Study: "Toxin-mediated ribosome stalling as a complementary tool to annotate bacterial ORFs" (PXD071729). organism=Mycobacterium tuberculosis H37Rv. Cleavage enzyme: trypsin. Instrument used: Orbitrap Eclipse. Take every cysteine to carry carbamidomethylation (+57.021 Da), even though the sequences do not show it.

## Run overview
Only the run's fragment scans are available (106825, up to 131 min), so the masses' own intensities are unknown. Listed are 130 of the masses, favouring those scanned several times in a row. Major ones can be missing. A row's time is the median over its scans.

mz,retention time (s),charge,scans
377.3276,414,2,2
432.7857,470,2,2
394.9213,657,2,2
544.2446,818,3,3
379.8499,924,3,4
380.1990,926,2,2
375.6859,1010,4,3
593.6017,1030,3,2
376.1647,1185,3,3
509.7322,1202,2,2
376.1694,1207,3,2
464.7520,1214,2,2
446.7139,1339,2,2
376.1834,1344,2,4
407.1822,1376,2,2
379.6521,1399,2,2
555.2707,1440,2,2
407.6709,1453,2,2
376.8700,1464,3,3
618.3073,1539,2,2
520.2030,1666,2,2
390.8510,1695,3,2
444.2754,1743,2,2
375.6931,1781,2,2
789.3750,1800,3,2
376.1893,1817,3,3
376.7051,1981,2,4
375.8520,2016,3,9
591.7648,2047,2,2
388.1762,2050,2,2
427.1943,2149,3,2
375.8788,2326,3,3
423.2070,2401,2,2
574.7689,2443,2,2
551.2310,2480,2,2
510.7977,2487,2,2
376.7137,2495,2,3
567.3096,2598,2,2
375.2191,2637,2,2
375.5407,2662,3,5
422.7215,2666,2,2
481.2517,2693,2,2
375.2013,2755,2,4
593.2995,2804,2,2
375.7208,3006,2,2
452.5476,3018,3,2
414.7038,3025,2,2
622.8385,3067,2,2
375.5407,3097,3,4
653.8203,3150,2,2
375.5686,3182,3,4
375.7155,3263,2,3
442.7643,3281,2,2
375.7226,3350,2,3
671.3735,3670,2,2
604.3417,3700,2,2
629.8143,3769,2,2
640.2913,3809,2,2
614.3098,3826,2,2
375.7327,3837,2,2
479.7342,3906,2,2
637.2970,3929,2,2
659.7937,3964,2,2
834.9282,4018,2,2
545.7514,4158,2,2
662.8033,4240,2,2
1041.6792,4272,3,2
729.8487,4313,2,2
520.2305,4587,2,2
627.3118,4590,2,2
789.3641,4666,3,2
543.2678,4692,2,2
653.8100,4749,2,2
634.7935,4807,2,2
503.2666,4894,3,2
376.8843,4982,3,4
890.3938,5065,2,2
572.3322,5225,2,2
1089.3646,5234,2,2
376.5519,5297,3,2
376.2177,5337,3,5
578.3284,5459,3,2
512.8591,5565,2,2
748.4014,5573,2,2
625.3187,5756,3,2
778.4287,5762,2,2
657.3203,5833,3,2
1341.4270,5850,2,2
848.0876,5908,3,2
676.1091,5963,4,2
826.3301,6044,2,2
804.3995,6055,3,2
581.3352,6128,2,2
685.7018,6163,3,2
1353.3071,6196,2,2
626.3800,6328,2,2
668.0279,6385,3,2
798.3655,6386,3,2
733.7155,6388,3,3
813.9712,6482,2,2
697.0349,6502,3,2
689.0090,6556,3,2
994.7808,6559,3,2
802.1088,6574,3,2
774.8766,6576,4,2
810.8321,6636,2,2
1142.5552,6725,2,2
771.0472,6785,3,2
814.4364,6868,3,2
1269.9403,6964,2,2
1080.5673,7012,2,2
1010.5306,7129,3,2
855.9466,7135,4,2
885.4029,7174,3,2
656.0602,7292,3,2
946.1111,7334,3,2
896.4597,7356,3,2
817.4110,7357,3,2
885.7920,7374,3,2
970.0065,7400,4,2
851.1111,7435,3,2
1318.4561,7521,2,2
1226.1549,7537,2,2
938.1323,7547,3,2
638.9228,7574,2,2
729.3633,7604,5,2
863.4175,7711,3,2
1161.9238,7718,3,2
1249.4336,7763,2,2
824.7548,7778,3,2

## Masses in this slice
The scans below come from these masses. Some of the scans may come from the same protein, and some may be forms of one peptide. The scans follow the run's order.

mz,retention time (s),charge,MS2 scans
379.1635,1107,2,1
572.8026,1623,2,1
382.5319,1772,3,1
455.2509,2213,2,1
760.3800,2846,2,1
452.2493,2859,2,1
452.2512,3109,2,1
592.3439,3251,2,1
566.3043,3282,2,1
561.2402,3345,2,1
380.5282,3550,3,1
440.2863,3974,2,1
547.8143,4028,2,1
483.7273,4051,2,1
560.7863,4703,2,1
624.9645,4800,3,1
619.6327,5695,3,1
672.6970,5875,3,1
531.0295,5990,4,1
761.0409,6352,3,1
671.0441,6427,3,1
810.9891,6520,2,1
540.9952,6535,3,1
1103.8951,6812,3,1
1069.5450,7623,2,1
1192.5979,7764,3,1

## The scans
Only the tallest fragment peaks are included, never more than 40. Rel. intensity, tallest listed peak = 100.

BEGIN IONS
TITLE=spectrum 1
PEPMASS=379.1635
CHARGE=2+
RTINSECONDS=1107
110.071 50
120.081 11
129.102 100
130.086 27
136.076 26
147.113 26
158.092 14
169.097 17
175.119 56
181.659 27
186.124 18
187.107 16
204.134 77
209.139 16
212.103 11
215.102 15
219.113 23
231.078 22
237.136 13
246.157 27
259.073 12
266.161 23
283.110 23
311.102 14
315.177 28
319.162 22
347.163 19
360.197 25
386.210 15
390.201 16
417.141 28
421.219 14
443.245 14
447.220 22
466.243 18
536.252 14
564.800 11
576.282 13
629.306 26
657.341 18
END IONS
Fragment matches:
y1 +K 147.113
y2 +G 204.134
y3 +D 319.162
y4 +A 390.201
y5 +G 447.220
y1-H2O 129.102
y1-NH3 130.086
y2-H2O 186.124
y2-NH3 187.107
a2 283.110
prec-CH4SO++ 347.163
Y immonium 136.076
Rank 1: M(+15.99)YGADGK [high, 99%]
From: Isocitrate dehydrogenase [NADP] 2 (icd-2, O53611)

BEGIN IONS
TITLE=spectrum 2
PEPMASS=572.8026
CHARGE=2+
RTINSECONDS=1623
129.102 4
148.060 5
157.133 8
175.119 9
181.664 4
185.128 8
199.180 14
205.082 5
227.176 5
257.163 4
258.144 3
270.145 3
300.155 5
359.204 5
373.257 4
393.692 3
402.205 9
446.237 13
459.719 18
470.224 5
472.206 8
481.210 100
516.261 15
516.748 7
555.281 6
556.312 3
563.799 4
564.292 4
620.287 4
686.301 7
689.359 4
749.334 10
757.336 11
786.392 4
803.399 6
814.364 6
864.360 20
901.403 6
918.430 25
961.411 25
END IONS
Fragment matches:
y1 +R 175.119
y3 +PS 359.204
y4 +S 446.237
y6 +DK 689.359
y7 +N 803.399
y7++ 402.205
y8 +D 918.430
y8++ 459.719
y9++ +L 516.261
b2 +LL 227.176
y7-NH3++ 393.692
y8-NH3 901.403
a2 199.180
prec-H2O++ 563.799
prec-NH3++ 564.292
Rank 1: LLDNDKSPSR [high, 99%]
From: Isocitrate dehydrogenase [NADP] 2 (icd-2, O53611)
Probably mixed in: IAPDEKTDAGE/2 at m/z 573.27, with y1 148.060, b2 185.128, y2 205.082, y6 620.287, y7 749.334, y8 864.360, y9 961.411

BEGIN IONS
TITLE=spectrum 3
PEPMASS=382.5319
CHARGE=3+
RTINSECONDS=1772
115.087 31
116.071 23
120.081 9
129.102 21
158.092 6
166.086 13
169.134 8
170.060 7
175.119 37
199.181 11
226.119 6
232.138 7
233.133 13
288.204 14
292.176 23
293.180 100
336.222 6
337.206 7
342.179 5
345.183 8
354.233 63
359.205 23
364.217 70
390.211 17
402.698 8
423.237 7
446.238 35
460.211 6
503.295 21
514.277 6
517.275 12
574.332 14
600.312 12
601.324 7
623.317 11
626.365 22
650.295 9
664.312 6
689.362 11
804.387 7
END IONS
Against scan 2, the neutral mass is about 0.98 Da heavier. The peaks in common include scan 2's y1, y3, y4 and y6. Moved by the same mass, divided by the ion's charge: that scan's y7 to 804.387, y7++ to 402.698, y8++ to 460.211.
Fragment matches:
y1 +R 175.119
y3 +PS 359.205
y4 +S 446.238
y5 +K 574.332
y6 +D 689.362
y6++ 345.183
y7 +N(+0.98) 804.387
y7++ 402.698
y8++ +D 460.211
y1-NH3 158.092
y3-NH3 342.179
a2 199.181
Rank 1: LLDN(+0.98)DKSPSR [high, 99%]
From: Isocitrate dehydrogenase [NADP] 2 (icd-2, O53611)

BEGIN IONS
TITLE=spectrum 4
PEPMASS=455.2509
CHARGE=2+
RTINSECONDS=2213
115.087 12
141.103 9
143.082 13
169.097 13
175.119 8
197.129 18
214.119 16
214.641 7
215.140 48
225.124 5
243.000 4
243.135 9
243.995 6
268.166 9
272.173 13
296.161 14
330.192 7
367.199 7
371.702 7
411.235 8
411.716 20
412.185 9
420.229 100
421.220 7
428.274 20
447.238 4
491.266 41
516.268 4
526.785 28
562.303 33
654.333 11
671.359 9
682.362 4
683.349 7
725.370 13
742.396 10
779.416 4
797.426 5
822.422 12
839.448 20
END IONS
Fragment matches: none
Rank 1: VTAPAHWK [low, 60%]
From: Aminopeptidase N (pepN, L7N655), if the peptide is right
Probably mixed in: ELAAAAPAGADRPR/3 at m/z 455.91, with y1 175.119, b2 243.135, y2 272.173, y3 428.274, y6 671.359, y7 742.396, y8 839.448

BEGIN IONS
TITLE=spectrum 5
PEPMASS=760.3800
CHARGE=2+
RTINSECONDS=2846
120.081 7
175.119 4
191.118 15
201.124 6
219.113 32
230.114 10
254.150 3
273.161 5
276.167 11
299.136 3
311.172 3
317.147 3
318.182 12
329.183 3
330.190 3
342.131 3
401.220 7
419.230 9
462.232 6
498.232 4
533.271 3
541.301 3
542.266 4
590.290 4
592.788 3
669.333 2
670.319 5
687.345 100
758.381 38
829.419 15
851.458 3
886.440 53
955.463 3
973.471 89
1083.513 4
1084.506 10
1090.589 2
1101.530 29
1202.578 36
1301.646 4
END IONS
Fragment matches:
y1 +R 175.119
y2 +T 276.167
y4 +GE 462.232
y5 +A 533.271
y6 +G 590.290
y7 +P 687.345
y8 +A 758.381
y9 +A 829.419
y10 +G 886.440
y11 +S 973.471
y12 +Q 1101.530
y13 +T 1202.578
y14 +V 1301.646
b2 +FA 219.113
b3 +V 318.182
b4 +T 419.230
y7-H2O 669.333
y7-NH3 670.319
y11-H2O 955.463
y12-H2O 1083.513
y12-NH3 1084.506
y12-H2O++ 542.266
y13-H2O++ 592.788
b4-H2O 401.220
a2 191.118
int. VT 201.124
int. TQ 230.114
int. TQS-H2O 299.136
int. VTQ-H2O 311.172
int. TQS 317.147
int. VTQ 329.183
F immonium 120.081
Rank 1: FAVTQSGAAPGAGETR [high, 99%]
From: Aminopeptidase N (pepN, L7N655)

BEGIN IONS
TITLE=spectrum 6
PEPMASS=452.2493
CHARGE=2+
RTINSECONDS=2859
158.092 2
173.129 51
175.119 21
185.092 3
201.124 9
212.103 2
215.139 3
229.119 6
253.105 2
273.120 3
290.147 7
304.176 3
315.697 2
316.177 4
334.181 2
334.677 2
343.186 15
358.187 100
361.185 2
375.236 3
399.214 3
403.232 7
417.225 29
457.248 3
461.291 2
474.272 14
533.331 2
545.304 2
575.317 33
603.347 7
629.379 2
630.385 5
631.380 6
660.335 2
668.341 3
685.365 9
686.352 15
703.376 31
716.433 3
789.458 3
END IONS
Fragment matches:
y1 +R 175.119
y2 +D 290.147
y3 +L 403.232
y4 +A 474.272
y5 +T 575.317
y6 +Q 703.376
b2 +SL 201.124
y1-NH3 158.092
y2-NH3 273.120
y6-H2O 685.365
y6-NH3 686.352
y6-H2O++ 343.186
a2 173.129
int. LD 229.119
Rank 1: SLQTALDR [high, 99%]
From: Aminopeptidase N (pepN, L7N655)

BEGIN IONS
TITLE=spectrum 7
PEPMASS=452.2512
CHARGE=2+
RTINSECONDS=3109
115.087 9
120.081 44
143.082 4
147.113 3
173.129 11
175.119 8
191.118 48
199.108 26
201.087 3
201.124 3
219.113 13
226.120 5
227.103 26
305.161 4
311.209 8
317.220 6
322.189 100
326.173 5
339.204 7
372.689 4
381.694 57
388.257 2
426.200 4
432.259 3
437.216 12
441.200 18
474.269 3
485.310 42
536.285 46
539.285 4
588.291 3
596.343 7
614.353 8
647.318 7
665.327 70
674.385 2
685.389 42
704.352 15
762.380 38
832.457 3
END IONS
Fragment matches:
y1 +K 147.113
y3 +GI 317.220
y4 +A 388.257
y5 +P 485.310
y6 +E 614.353
y7 +A 685.389
y8 +F 832.457
b2 +AF 219.113
y6-H2O 596.343
a2 191.118
int. PAG 226.120
int. PAGI 339.204
F immonium 120.081
Rank 1: AFAEPAGIK [high, 99%]
From: Isocitrate dehydrogenase [NADP] 2 (icd-2, O53611)
Probably mixed in: AAPEVDFR/2 at m/z 452.73, with b2 143.082, y1 175.119, y2 322.189, y3 437.216, y4 536.285, y5 665.327, y6 762.380

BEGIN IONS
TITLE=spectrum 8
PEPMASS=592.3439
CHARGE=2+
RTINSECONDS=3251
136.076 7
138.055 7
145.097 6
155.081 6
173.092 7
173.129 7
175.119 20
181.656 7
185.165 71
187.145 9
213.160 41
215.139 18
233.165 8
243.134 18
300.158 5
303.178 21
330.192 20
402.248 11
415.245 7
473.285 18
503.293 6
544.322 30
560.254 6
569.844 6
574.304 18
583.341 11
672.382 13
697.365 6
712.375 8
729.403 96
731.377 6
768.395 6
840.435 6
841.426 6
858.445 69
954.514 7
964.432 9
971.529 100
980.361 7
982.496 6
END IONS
Fragment matches:
y1 +R 175.119
y2 +Q 303.178
y3 +V 402.248
y4 +A 473.285
y5 +A 544.322
y6 +Q 672.382
y7 +G 729.403
y8 +E 858.445
y9 +L 971.529
b2 +LV 213.160
y7-NH3 712.375
y8-H2O 840.435
y8-NH3 841.426
a2 185.165
prec-H2O++ 583.341
int. LE-CO 215.139
int. LE 243.134
int. LEG 300.158
Rank 1: LVLEGQAAVQR [high, 99%]
From: Aminopeptidase N (pepN, L7N655)

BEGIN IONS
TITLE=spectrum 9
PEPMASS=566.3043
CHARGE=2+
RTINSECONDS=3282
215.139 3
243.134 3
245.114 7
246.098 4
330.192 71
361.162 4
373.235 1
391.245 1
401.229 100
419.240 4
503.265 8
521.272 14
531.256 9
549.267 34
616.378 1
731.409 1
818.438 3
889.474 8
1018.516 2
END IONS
Fragment matches:
y6 616.378
y7 +D 731.409
y8 +S 818.438
y9 +A 889.474
y10 +E 1018.516
b2 +IE 243.134
a2 215.139
Rank 1: IEASDISVAAR [fairly high, 90%]
From: Isocitrate dehydrogenase [NADP] 2 (icd-2, O53611)

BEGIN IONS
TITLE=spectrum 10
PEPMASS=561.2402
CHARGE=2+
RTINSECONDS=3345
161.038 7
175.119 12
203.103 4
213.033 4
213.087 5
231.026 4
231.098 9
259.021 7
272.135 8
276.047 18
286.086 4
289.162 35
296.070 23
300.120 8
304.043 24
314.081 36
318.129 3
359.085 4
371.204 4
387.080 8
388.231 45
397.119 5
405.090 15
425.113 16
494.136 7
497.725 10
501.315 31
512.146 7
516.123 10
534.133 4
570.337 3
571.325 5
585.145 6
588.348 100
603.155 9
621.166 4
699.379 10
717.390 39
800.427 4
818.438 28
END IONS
Fragment matches: none
Rank 1: unassigned

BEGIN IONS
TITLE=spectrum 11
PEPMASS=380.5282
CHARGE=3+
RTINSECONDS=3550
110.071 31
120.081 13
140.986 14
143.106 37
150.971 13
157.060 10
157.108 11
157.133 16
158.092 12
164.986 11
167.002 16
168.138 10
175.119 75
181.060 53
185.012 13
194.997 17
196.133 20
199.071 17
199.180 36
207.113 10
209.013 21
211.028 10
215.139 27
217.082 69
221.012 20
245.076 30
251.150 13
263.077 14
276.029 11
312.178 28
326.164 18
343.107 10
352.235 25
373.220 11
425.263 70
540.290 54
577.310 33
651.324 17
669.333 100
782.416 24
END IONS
Fragment matches:
y1 +R 175.119
y2 +H 312.178
y3 +L 425.263
y4 +D 540.290
y5 +E 669.333
y6 +I 782.416
b2 +DE 245.076
y1-H2O 157.108
y1-NH3 158.092
y5-H2O 651.324
y5-H2O++ 326.164
a2 217.082
int. LH 251.150
H immonium 110.071
Rank 1: DEIIEDLHR [high, 99%]
From: Isocitrate dehydrogenase [NADP] 2 (icd-2, O53611)

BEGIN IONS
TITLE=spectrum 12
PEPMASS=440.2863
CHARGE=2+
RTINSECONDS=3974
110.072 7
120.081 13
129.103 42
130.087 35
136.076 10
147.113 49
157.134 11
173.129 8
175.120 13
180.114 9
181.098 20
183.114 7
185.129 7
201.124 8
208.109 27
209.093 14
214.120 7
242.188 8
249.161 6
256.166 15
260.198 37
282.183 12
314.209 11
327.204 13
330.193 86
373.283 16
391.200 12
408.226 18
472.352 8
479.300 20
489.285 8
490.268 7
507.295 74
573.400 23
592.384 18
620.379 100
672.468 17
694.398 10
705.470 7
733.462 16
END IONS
Fragment matches:
y1 +K 147.113
y2 +L 260.198
b5 620.379
b6 +L 733.462
y1-H2O 129.103
y1-NH3 130.087
y2-H2O 242.188
a5 592.384
a6 705.470
Y immonium 136.076
Rank 1: KVKTYLK [medium, 70%]
From: Isocitrate dehydrogenase [NADP] 2 (icd-2, O53611), if the peptide is right

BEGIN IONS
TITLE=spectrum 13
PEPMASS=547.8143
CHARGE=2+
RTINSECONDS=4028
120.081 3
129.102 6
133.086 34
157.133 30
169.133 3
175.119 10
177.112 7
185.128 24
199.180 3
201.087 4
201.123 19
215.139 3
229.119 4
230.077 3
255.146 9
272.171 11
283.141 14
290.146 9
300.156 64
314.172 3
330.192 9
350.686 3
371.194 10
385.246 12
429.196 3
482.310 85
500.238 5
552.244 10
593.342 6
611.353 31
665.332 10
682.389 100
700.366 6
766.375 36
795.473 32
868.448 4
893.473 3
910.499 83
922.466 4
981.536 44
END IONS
Fragment matches:
y1 +R 175.119
y2 +P 272.171
y4 +PL 482.310
y5 +E 611.353
y6 +A 682.389
y7 +I 795.473
y8 +D 910.499
y9 +A 981.536
b2 +IA 185.128
b3 +D 300.156
y2-NH3 255.146
y5-H2O 593.342
y8-NH3 893.473
a2 157.133
int. AE 201.087
int. DI-CO 201.123
int. DI 229.119
int. IAE 314.172
int. ADIA 371.194
int. DIAE 429.196
Rank 1: IADIAEPLPR [high, 99%]
From: Aminopeptidase N (pepN, L7N655)

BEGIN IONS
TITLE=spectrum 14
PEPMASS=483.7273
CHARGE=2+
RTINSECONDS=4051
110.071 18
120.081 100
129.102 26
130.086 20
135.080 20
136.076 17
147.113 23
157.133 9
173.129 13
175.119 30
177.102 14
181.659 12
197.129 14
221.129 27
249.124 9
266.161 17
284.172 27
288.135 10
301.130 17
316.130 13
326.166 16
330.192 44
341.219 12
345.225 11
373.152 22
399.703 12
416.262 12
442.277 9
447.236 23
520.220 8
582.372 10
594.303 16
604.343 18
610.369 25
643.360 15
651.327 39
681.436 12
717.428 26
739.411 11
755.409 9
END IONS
Fragment matches:
y1 +K 147.113
y2 +H 284.172
y3 +Y 447.236
y4 +F 594.303
y5 +G 651.327
y5++ 326.166
y6++ +F 399.703
b3 +(-17.03)-QGF 316.130
b4 +G 373.152
b5 +F 520.220
y1-H2O 129.102
y1-NH3 130.086
y2-H2O 266.161
a3 288.135
int. YH 301.130
H immonium 110.071
F immonium 120.081
Y immonium 136.076
Rank 1: (-17.03)-QGFGFYHK [high, 99%]
From: Aminopeptidase N (pepN, L7N655)

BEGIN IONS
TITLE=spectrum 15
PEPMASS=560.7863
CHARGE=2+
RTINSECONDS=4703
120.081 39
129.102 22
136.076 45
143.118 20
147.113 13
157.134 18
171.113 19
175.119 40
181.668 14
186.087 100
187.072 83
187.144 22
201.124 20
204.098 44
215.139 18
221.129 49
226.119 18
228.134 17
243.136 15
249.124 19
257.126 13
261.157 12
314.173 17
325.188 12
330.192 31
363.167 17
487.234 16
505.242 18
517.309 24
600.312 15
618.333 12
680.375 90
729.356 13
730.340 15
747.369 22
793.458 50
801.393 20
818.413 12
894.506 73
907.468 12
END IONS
Fragment matches:
y2 +QG 204.098
b2 +TF 249.124
b3 +N 363.167
b5 +AA 505.242
b7 +LE 747.369
b8 +A 818.413
y2-H2O 186.087
y2-NH3 187.072
b5-H2O 487.234
b6-H2O 600.312
b7-H2O 729.356
b7-NH3 730.340
a2 221.129
int. NAA 257.126
int. ALE 314.173
F immonium 120.081
Rank 1: TFNAALEAVQG [high, 99%]
From: Isocitrate dehydrogenase [NADP] 2 (icd-2, O53611)

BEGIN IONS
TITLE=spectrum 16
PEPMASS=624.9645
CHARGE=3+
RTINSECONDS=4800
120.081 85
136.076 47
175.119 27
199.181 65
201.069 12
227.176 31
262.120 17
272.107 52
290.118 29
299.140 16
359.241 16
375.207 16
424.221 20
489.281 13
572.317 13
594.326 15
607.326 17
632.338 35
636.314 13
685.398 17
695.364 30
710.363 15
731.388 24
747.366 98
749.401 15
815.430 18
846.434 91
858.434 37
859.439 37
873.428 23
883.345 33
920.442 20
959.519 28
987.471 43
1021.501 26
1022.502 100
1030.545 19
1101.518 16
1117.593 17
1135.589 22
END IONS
Fragment matches:
y1 +R 175.119
y4 +SQV 489.281
y5 +M(+15.99) 636.314
y6 +I 749.401
y6++ 375.207
b8 883.345
y5-CH4SO 572.317
y6-CH4SO 685.398
y6-H2O 731.388
y7-H2O 859.439
Rank 1: DHDTEGLDIQIM(+15.99)SQVR [fairly high, 90%]
From: Isocitrate dehydrogenase [NADP] 2 (icd-2, O53611)
Probably mixed in: MSALVDASDALR/2 at m/z 624.82, with b3 290.118, y3 359.241, y6 632.338, y7 747.366, y8 846.434, y9 959.519, y11 1117.593

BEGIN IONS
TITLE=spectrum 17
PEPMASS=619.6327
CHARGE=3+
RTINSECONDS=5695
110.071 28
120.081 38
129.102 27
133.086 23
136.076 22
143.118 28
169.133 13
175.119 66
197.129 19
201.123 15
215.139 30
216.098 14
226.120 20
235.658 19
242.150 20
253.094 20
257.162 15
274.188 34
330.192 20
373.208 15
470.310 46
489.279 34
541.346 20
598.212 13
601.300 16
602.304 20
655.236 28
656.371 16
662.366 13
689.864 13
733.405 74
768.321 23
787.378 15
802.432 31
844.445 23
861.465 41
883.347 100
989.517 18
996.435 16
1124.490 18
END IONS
Compared with scan 16, the neutral mass is about 16.00 Da lighter. Recurring here: that scan's b8, y1 and y4. Shifted by that mass: that scan's y6 to 733.405.
Fragment matches:
y1 +R 175.119
y2 +V 274.188
y4 +SQ 489.279
y6 +IM 733.405
y7 +Q 861.465
b2 +DH 253.094
b5 +DTE 598.212
b6 +G 655.236
b7 +L 768.321
b8 +D 883.347
b9 +I 996.435
b10 +Q 1124.490
y2-NH3 257.162
y5-H2O 602.304
y7-NH3 844.445
int. SQ 216.098
int. IQ 242.150
H immonium 110.071
Rank 1: DHDTEGLDIQIMSQVR [high, 99%]
From: Isocitrate dehydrogenase [NADP] 2 (icd-2, O53611)

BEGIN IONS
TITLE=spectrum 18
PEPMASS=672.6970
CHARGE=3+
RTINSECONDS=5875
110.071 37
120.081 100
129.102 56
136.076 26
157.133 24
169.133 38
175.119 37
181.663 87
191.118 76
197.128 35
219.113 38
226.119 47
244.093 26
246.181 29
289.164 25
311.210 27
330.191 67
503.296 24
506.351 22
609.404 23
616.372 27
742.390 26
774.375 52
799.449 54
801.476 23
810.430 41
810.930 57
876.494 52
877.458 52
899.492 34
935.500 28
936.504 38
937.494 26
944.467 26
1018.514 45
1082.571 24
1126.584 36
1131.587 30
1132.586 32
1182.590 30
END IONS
Fragment matches:
y1 +R 175.119
y5 503.296
y6 +I 616.372
y10 1018.514
y11 +I 1131.587
y16++ 799.449
y18++ +AE 899.492
b2 +AF 219.113
b18-NH3++ 877.458
a2 191.118
int. PAG 226.119
F immonium 120.081
y11 iso1 1132.586
Rank 1: AFAEPAGIKIEASDISVAAR [fairly high, 90%]
From: Isocitrate dehydrogenase [NADP] 2 (icd-2, O53611)

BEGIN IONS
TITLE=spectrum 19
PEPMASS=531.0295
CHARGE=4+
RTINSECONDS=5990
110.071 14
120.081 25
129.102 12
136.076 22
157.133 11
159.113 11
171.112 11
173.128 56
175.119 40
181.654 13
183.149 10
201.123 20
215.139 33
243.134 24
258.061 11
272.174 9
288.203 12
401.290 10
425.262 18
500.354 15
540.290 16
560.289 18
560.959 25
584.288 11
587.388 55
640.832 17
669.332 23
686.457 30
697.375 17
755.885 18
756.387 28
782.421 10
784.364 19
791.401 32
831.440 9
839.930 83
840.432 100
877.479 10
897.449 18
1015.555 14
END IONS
Relative to scan 11, this peptide measures about 981.53 Da heavier. Recurring here: that scan's y1, y3, y4, y5 and y6.
Fragment matches:
y1 +R 175.119
y3 +LH 425.262
y4 +D 540.290
y5 +E 669.332
y6 +I 782.421
y12++ 755.885
y14++ +PA 839.930
y14+++ 560.289
b2 +IE 243.134
a2 215.139
H immonium 110.071
y12++ iso1 756.387
y14++ iso1 840.432
Rank 1: IESLPASQRDEIIEDLHR [fairly high, 90%]
From: Isocitrate dehydrogenase [NADP] 2 (icd-2, O53611)

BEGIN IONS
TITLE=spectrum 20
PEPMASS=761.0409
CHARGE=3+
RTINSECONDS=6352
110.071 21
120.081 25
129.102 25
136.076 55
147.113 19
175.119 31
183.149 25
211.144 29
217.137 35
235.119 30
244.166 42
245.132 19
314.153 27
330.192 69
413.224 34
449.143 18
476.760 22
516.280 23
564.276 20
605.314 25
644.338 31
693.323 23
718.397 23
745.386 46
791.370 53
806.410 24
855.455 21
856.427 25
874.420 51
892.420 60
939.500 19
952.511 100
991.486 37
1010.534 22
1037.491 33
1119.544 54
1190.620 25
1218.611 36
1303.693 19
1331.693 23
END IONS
Fragment matches:
y1 +K 147.113
y2 +P 244.166
y6 516.280
y8 +GA 644.338
y9 +T 745.386
y10 +E 874.420
y11 +Y 1037.491
b2 +ML 245.132
y1-H2O 129.102
b3-H2O 314.153
b4-H2O 413.224
a2 217.137
Y immonium 136.076
Rank 1: MLSVVPLMAGGGMYETGAGGSAPK [fairly high, 90%]
From: Isocitrate dehydrogenase [NADP] 2 (icd-2, O53611)
Probably mixed in: RGEYLGDTVQVIPHITDEIK/3 at m/z 761.74, with y5 605.314, y6 718.397, b7 791.370, y7 855.455, b8 892.420, y8 952.511, b9 991.486, b10 1119.544, b11 1218.611, b12 1331.693

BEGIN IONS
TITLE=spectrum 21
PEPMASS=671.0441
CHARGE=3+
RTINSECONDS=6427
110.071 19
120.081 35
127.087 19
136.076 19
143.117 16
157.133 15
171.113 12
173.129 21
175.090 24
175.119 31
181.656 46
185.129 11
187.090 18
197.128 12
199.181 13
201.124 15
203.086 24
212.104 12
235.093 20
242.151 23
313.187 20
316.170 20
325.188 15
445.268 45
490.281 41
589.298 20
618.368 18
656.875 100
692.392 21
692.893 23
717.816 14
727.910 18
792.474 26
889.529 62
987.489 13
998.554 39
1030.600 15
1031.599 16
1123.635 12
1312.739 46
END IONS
Fragment matches:
y1 +R 175.119
y4 +PFA 490.281
y5 +K 618.368
y9 1030.600
y12 +PGQ 1312.739
y12++ 656.875
y13++ +A 692.392
y14++ +A 727.910
b2 +AM 203.086
b3 +I 316.170
a2 175.090
int. IAG 242.151
int. AGIA 313.187
F immonium 120.081
y13++ iso1 692.893
y9 iso1 1031.599
Rank 1: AMIAGIAAPGQGELLKPFAR [fairly high, 90%]
From: Aminopeptidase N (pepN, L7N655)

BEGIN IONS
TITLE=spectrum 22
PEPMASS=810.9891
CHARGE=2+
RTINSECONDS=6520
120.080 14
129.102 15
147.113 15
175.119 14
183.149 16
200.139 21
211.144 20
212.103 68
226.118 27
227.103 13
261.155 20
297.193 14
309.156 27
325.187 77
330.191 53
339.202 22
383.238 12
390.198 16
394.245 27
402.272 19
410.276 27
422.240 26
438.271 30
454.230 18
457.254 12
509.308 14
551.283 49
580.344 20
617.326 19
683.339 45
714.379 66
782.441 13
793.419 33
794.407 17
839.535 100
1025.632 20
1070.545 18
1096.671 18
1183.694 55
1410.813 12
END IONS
Fragment matches:
y1 +K 147.113
y4 +AAI 402.272
y8 839.535
y10 +SV 1025.632
y11 +A 1096.671
y12 +S 1183.694
b2 +LP 211.144
b3 +N 325.187
b4 +I 438.271
b8 782.441
y1-H2O 129.102
a2 183.149
a3 297.193
a4 410.276
int. PQL 339.202
int. PQLVA 509.308
int. PQLVAA 580.344
Rank 1: LPNISASVPQLVAAIK [high, 99%]
From: Isocitrate dehydrogenase [NADP] 2 (icd-2, O53611)

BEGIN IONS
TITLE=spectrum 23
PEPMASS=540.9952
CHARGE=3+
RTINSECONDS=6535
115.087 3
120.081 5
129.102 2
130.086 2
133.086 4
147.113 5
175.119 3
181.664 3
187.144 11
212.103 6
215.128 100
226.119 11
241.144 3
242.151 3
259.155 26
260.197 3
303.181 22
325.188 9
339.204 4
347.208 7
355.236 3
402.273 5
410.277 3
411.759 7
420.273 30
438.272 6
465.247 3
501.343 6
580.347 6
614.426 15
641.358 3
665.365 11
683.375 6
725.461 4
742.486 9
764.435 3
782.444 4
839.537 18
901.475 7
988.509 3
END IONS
Same neutral mass as scan 22, at another charge and at about the same time. The peaks in common include scan 22's b3, b4, b8, y1, y4 and y8.
Fragment matches:
y1 +K 147.113
y2 +I 260.197
y4 +AA 402.273
y5 +V 501.343
y6 +L 614.426
y7 +Q 742.486
y8 +P 839.537
y8++ 420.273
b3 +LPN 325.188
b4 +I 438.272
b7 +SAS 683.375
b8 +V 782.444
y1-H2O 129.102
y1-NH3 130.086
y7-NH3 725.461
y8-NH3++ 411.759
b7-H2O 665.365
b8-H2O 764.435
a4 410.277
int. VAA 242.151
int. PQL 339.204
int. LVAA 355.236
int. PQLVAA 580.347
Rank 1: LPNISASVPQLVAAIK [high, 99%]
From: Isocitrate dehydrogenase [NADP] 2 (icd-2, O53611)

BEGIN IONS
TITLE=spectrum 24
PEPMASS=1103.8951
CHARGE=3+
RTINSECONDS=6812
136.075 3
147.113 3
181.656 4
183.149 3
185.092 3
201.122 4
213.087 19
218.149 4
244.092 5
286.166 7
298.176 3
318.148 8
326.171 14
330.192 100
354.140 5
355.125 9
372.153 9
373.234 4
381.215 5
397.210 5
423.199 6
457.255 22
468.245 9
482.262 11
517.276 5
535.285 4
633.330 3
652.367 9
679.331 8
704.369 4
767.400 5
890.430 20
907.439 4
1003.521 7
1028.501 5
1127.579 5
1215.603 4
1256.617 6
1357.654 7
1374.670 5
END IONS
Fragment matches:
y1 +K 147.113
y2 +A 218.149
y3 +Y 381.215
y4 +T 482.262
y5++ +I 298.176
y6 +G 652.367
y7 +D 767.400
y9 +NF 1028.501
y10 +V 1127.579
y11 +E 1256.617
b2 +QD 244.092
b3 +Q 372.153
b8 907.439
b13 1374.670
y2-NH3 201.122
b3-H2O 354.140
b3-NH3 355.125
b13-NH3 1357.654
b13-NH3++ 679.331
int. DIP 326.171
int. ADIP 397.210
int. PSTH 423.199
int. PIAAD 468.245
Y immonium 136.075
Rank 1: QDQLPSTHPIAADIPDLAAVEVNFDGITYAK [fairly high, 90%]
From: Aminopeptidase N (pepN, L7N655)

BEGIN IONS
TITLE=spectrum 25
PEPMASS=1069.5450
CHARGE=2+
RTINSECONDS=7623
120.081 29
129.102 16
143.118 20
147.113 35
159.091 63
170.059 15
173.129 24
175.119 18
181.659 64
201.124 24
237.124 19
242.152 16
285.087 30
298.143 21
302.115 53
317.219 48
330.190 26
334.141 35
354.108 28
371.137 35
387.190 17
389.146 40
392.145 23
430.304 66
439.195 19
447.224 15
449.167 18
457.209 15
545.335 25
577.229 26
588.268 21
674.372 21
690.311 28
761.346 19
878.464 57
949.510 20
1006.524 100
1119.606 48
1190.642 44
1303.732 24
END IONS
Fragment matches:
y1 +K 147.113
y3 +GI 317.219
y4 +I 430.304
y5 +D 545.335
y6 +E 674.372
y8 +GF 878.464
y9 +A 949.510
y10 +G 1006.524
y11 +L 1119.606
y12 +A 1190.642
y13 +L 1303.732
b2 +WD 302.115
b3 +S 389.146
y1-H2O 129.102
b3-H2O 371.137
int. SL-CO 173.129
int. SL 201.124
int. ALG 242.152
int. GEF 334.141
int. SLGE 387.190
int. FED 392.145
int. LGEF 447.224
int. GFED 449.167
F immonium 120.081
W immonium 159.091
Rank 1: WDSLGEFLALGAGFEDIGIK [high, 99%]
From: Isocitrate dehydrogenase [NADP] 2 (icd-2, O53611)

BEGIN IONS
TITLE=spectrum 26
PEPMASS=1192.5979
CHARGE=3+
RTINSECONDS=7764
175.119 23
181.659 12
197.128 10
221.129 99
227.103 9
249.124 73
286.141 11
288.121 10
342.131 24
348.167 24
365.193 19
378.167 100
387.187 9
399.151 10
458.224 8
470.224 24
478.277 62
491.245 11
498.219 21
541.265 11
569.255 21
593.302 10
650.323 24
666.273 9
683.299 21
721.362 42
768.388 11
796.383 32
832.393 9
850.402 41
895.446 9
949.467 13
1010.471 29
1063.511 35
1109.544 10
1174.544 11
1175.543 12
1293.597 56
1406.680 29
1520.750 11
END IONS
Fragment matches:
y1 +R 175.119
y2 +W(+3.99) 365.193
y3 +I 478.277
y4 +D 593.302
y5 +G 650.323
y6 +A 721.362
y7 +E 850.402
y8 +V 949.467
y9 +N 1063.511
y11 +TE 1293.597
y12 +L 1406.680
b2 +TF 249.124
b3 +E 378.167
b4 +I 491.245
y2-NH3 348.167
y7-H2O 832.393
y10-H2O 1174.544
y10-NH3 1175.543
a2 221.129
int. PE 227.103
int. DVA 286.141
int. PED 342.131
int. DVAT 387.187
int. PEDG 399.151
int. LTEN 458.224
int. PEDGV 498.219
int. PEDGVA 569.255
Rank 1: TFEIPEDGVANIVDVATGEVLLTENVEAGDIW(+3.99)R [low, 40%]
From: Isocitrate dehydrogenase [NADP] 2 (icd-2, O53611), if the peptide is right

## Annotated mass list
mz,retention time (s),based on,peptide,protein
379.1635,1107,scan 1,M(+15.99)YGADGK,icd-2
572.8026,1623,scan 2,LLDNDKSPSR,icd-2
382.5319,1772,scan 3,LLDN(+0.98)DKSPSR,icd-2
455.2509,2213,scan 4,VTAPAHWK (uncertain),"pepN, if the peptide is right"
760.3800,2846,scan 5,FAVTQSGAAPGAGETR,pepN
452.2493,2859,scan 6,SLQTALDR,pepN
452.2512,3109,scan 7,AFAEPAGIK,icd-2
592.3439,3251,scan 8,LVLEGQAAVQR,pepN
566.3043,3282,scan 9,IEASDISVAAR,icd-2
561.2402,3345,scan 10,unlabelled,-
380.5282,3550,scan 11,DEIIEDLHR,icd-2
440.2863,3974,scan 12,KVKTYLK (uncertain),"icd-2, if the peptide is right"
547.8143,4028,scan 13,IADIAEPLPR,pepN
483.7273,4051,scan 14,(-17.03)-QGFGFYHK,pepN
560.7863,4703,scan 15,TFNAALEAVQG,icd-2
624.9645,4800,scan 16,DHDTEGLDIQIM(+15.99)SQVR,icd-2
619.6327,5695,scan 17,DHDTEGLDIQIMSQVR,icd-2
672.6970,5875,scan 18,AFAEPAGIKIEASDISVAAR,icd-2
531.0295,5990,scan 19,IESLPASQRDEIIEDLHR,icd-2
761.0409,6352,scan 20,MLSVVPLMAGGGMYETGAGGSAPK,icd-2
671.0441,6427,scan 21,AMIAGIAAPGQGELLKPFAR,pepN
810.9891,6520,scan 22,LPNISASVPQLVAAIK,icd-2
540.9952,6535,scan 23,LPNISASVPQLVAAIK,icd-2
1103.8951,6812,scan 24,QDQLPSTHPIAADIPDLAAVEVNFDGITYAK,pepN
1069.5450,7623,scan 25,WDSLGEFLALGAGFEDIGIK,icd-2
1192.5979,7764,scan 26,TFEIPEDGVANIVDVATGEVLLTENVEAGDIW(+3.99)R (only a guess),"icd-2, if the peptide is right"

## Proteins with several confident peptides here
- Scans 1, 2, 3, 7, 9, 11, 15, 16, 17, 18, 19, 20, 22, 23 and 25: 12 peptides of Isocitrate dehydrogenase [NADP] 2 (icd-2, O53611). These scans cover residues 30-49, 85-100, 306-323, 365-371, 511-526, 568-591, 604-623, 643-652 and 735-745 of its 745 residues. Scans 12 and 26 may belong here too.
- Scans 5, 6, 8, 13, 14, 21 and 24: 7 peptides of Aminopeptidase N (pepN, L7N655). These scans cover residues 236-243, 357-387, 468-483, 550-567, 766-785 and 840-850 of its 861 residues. Scan 4 may belong here too.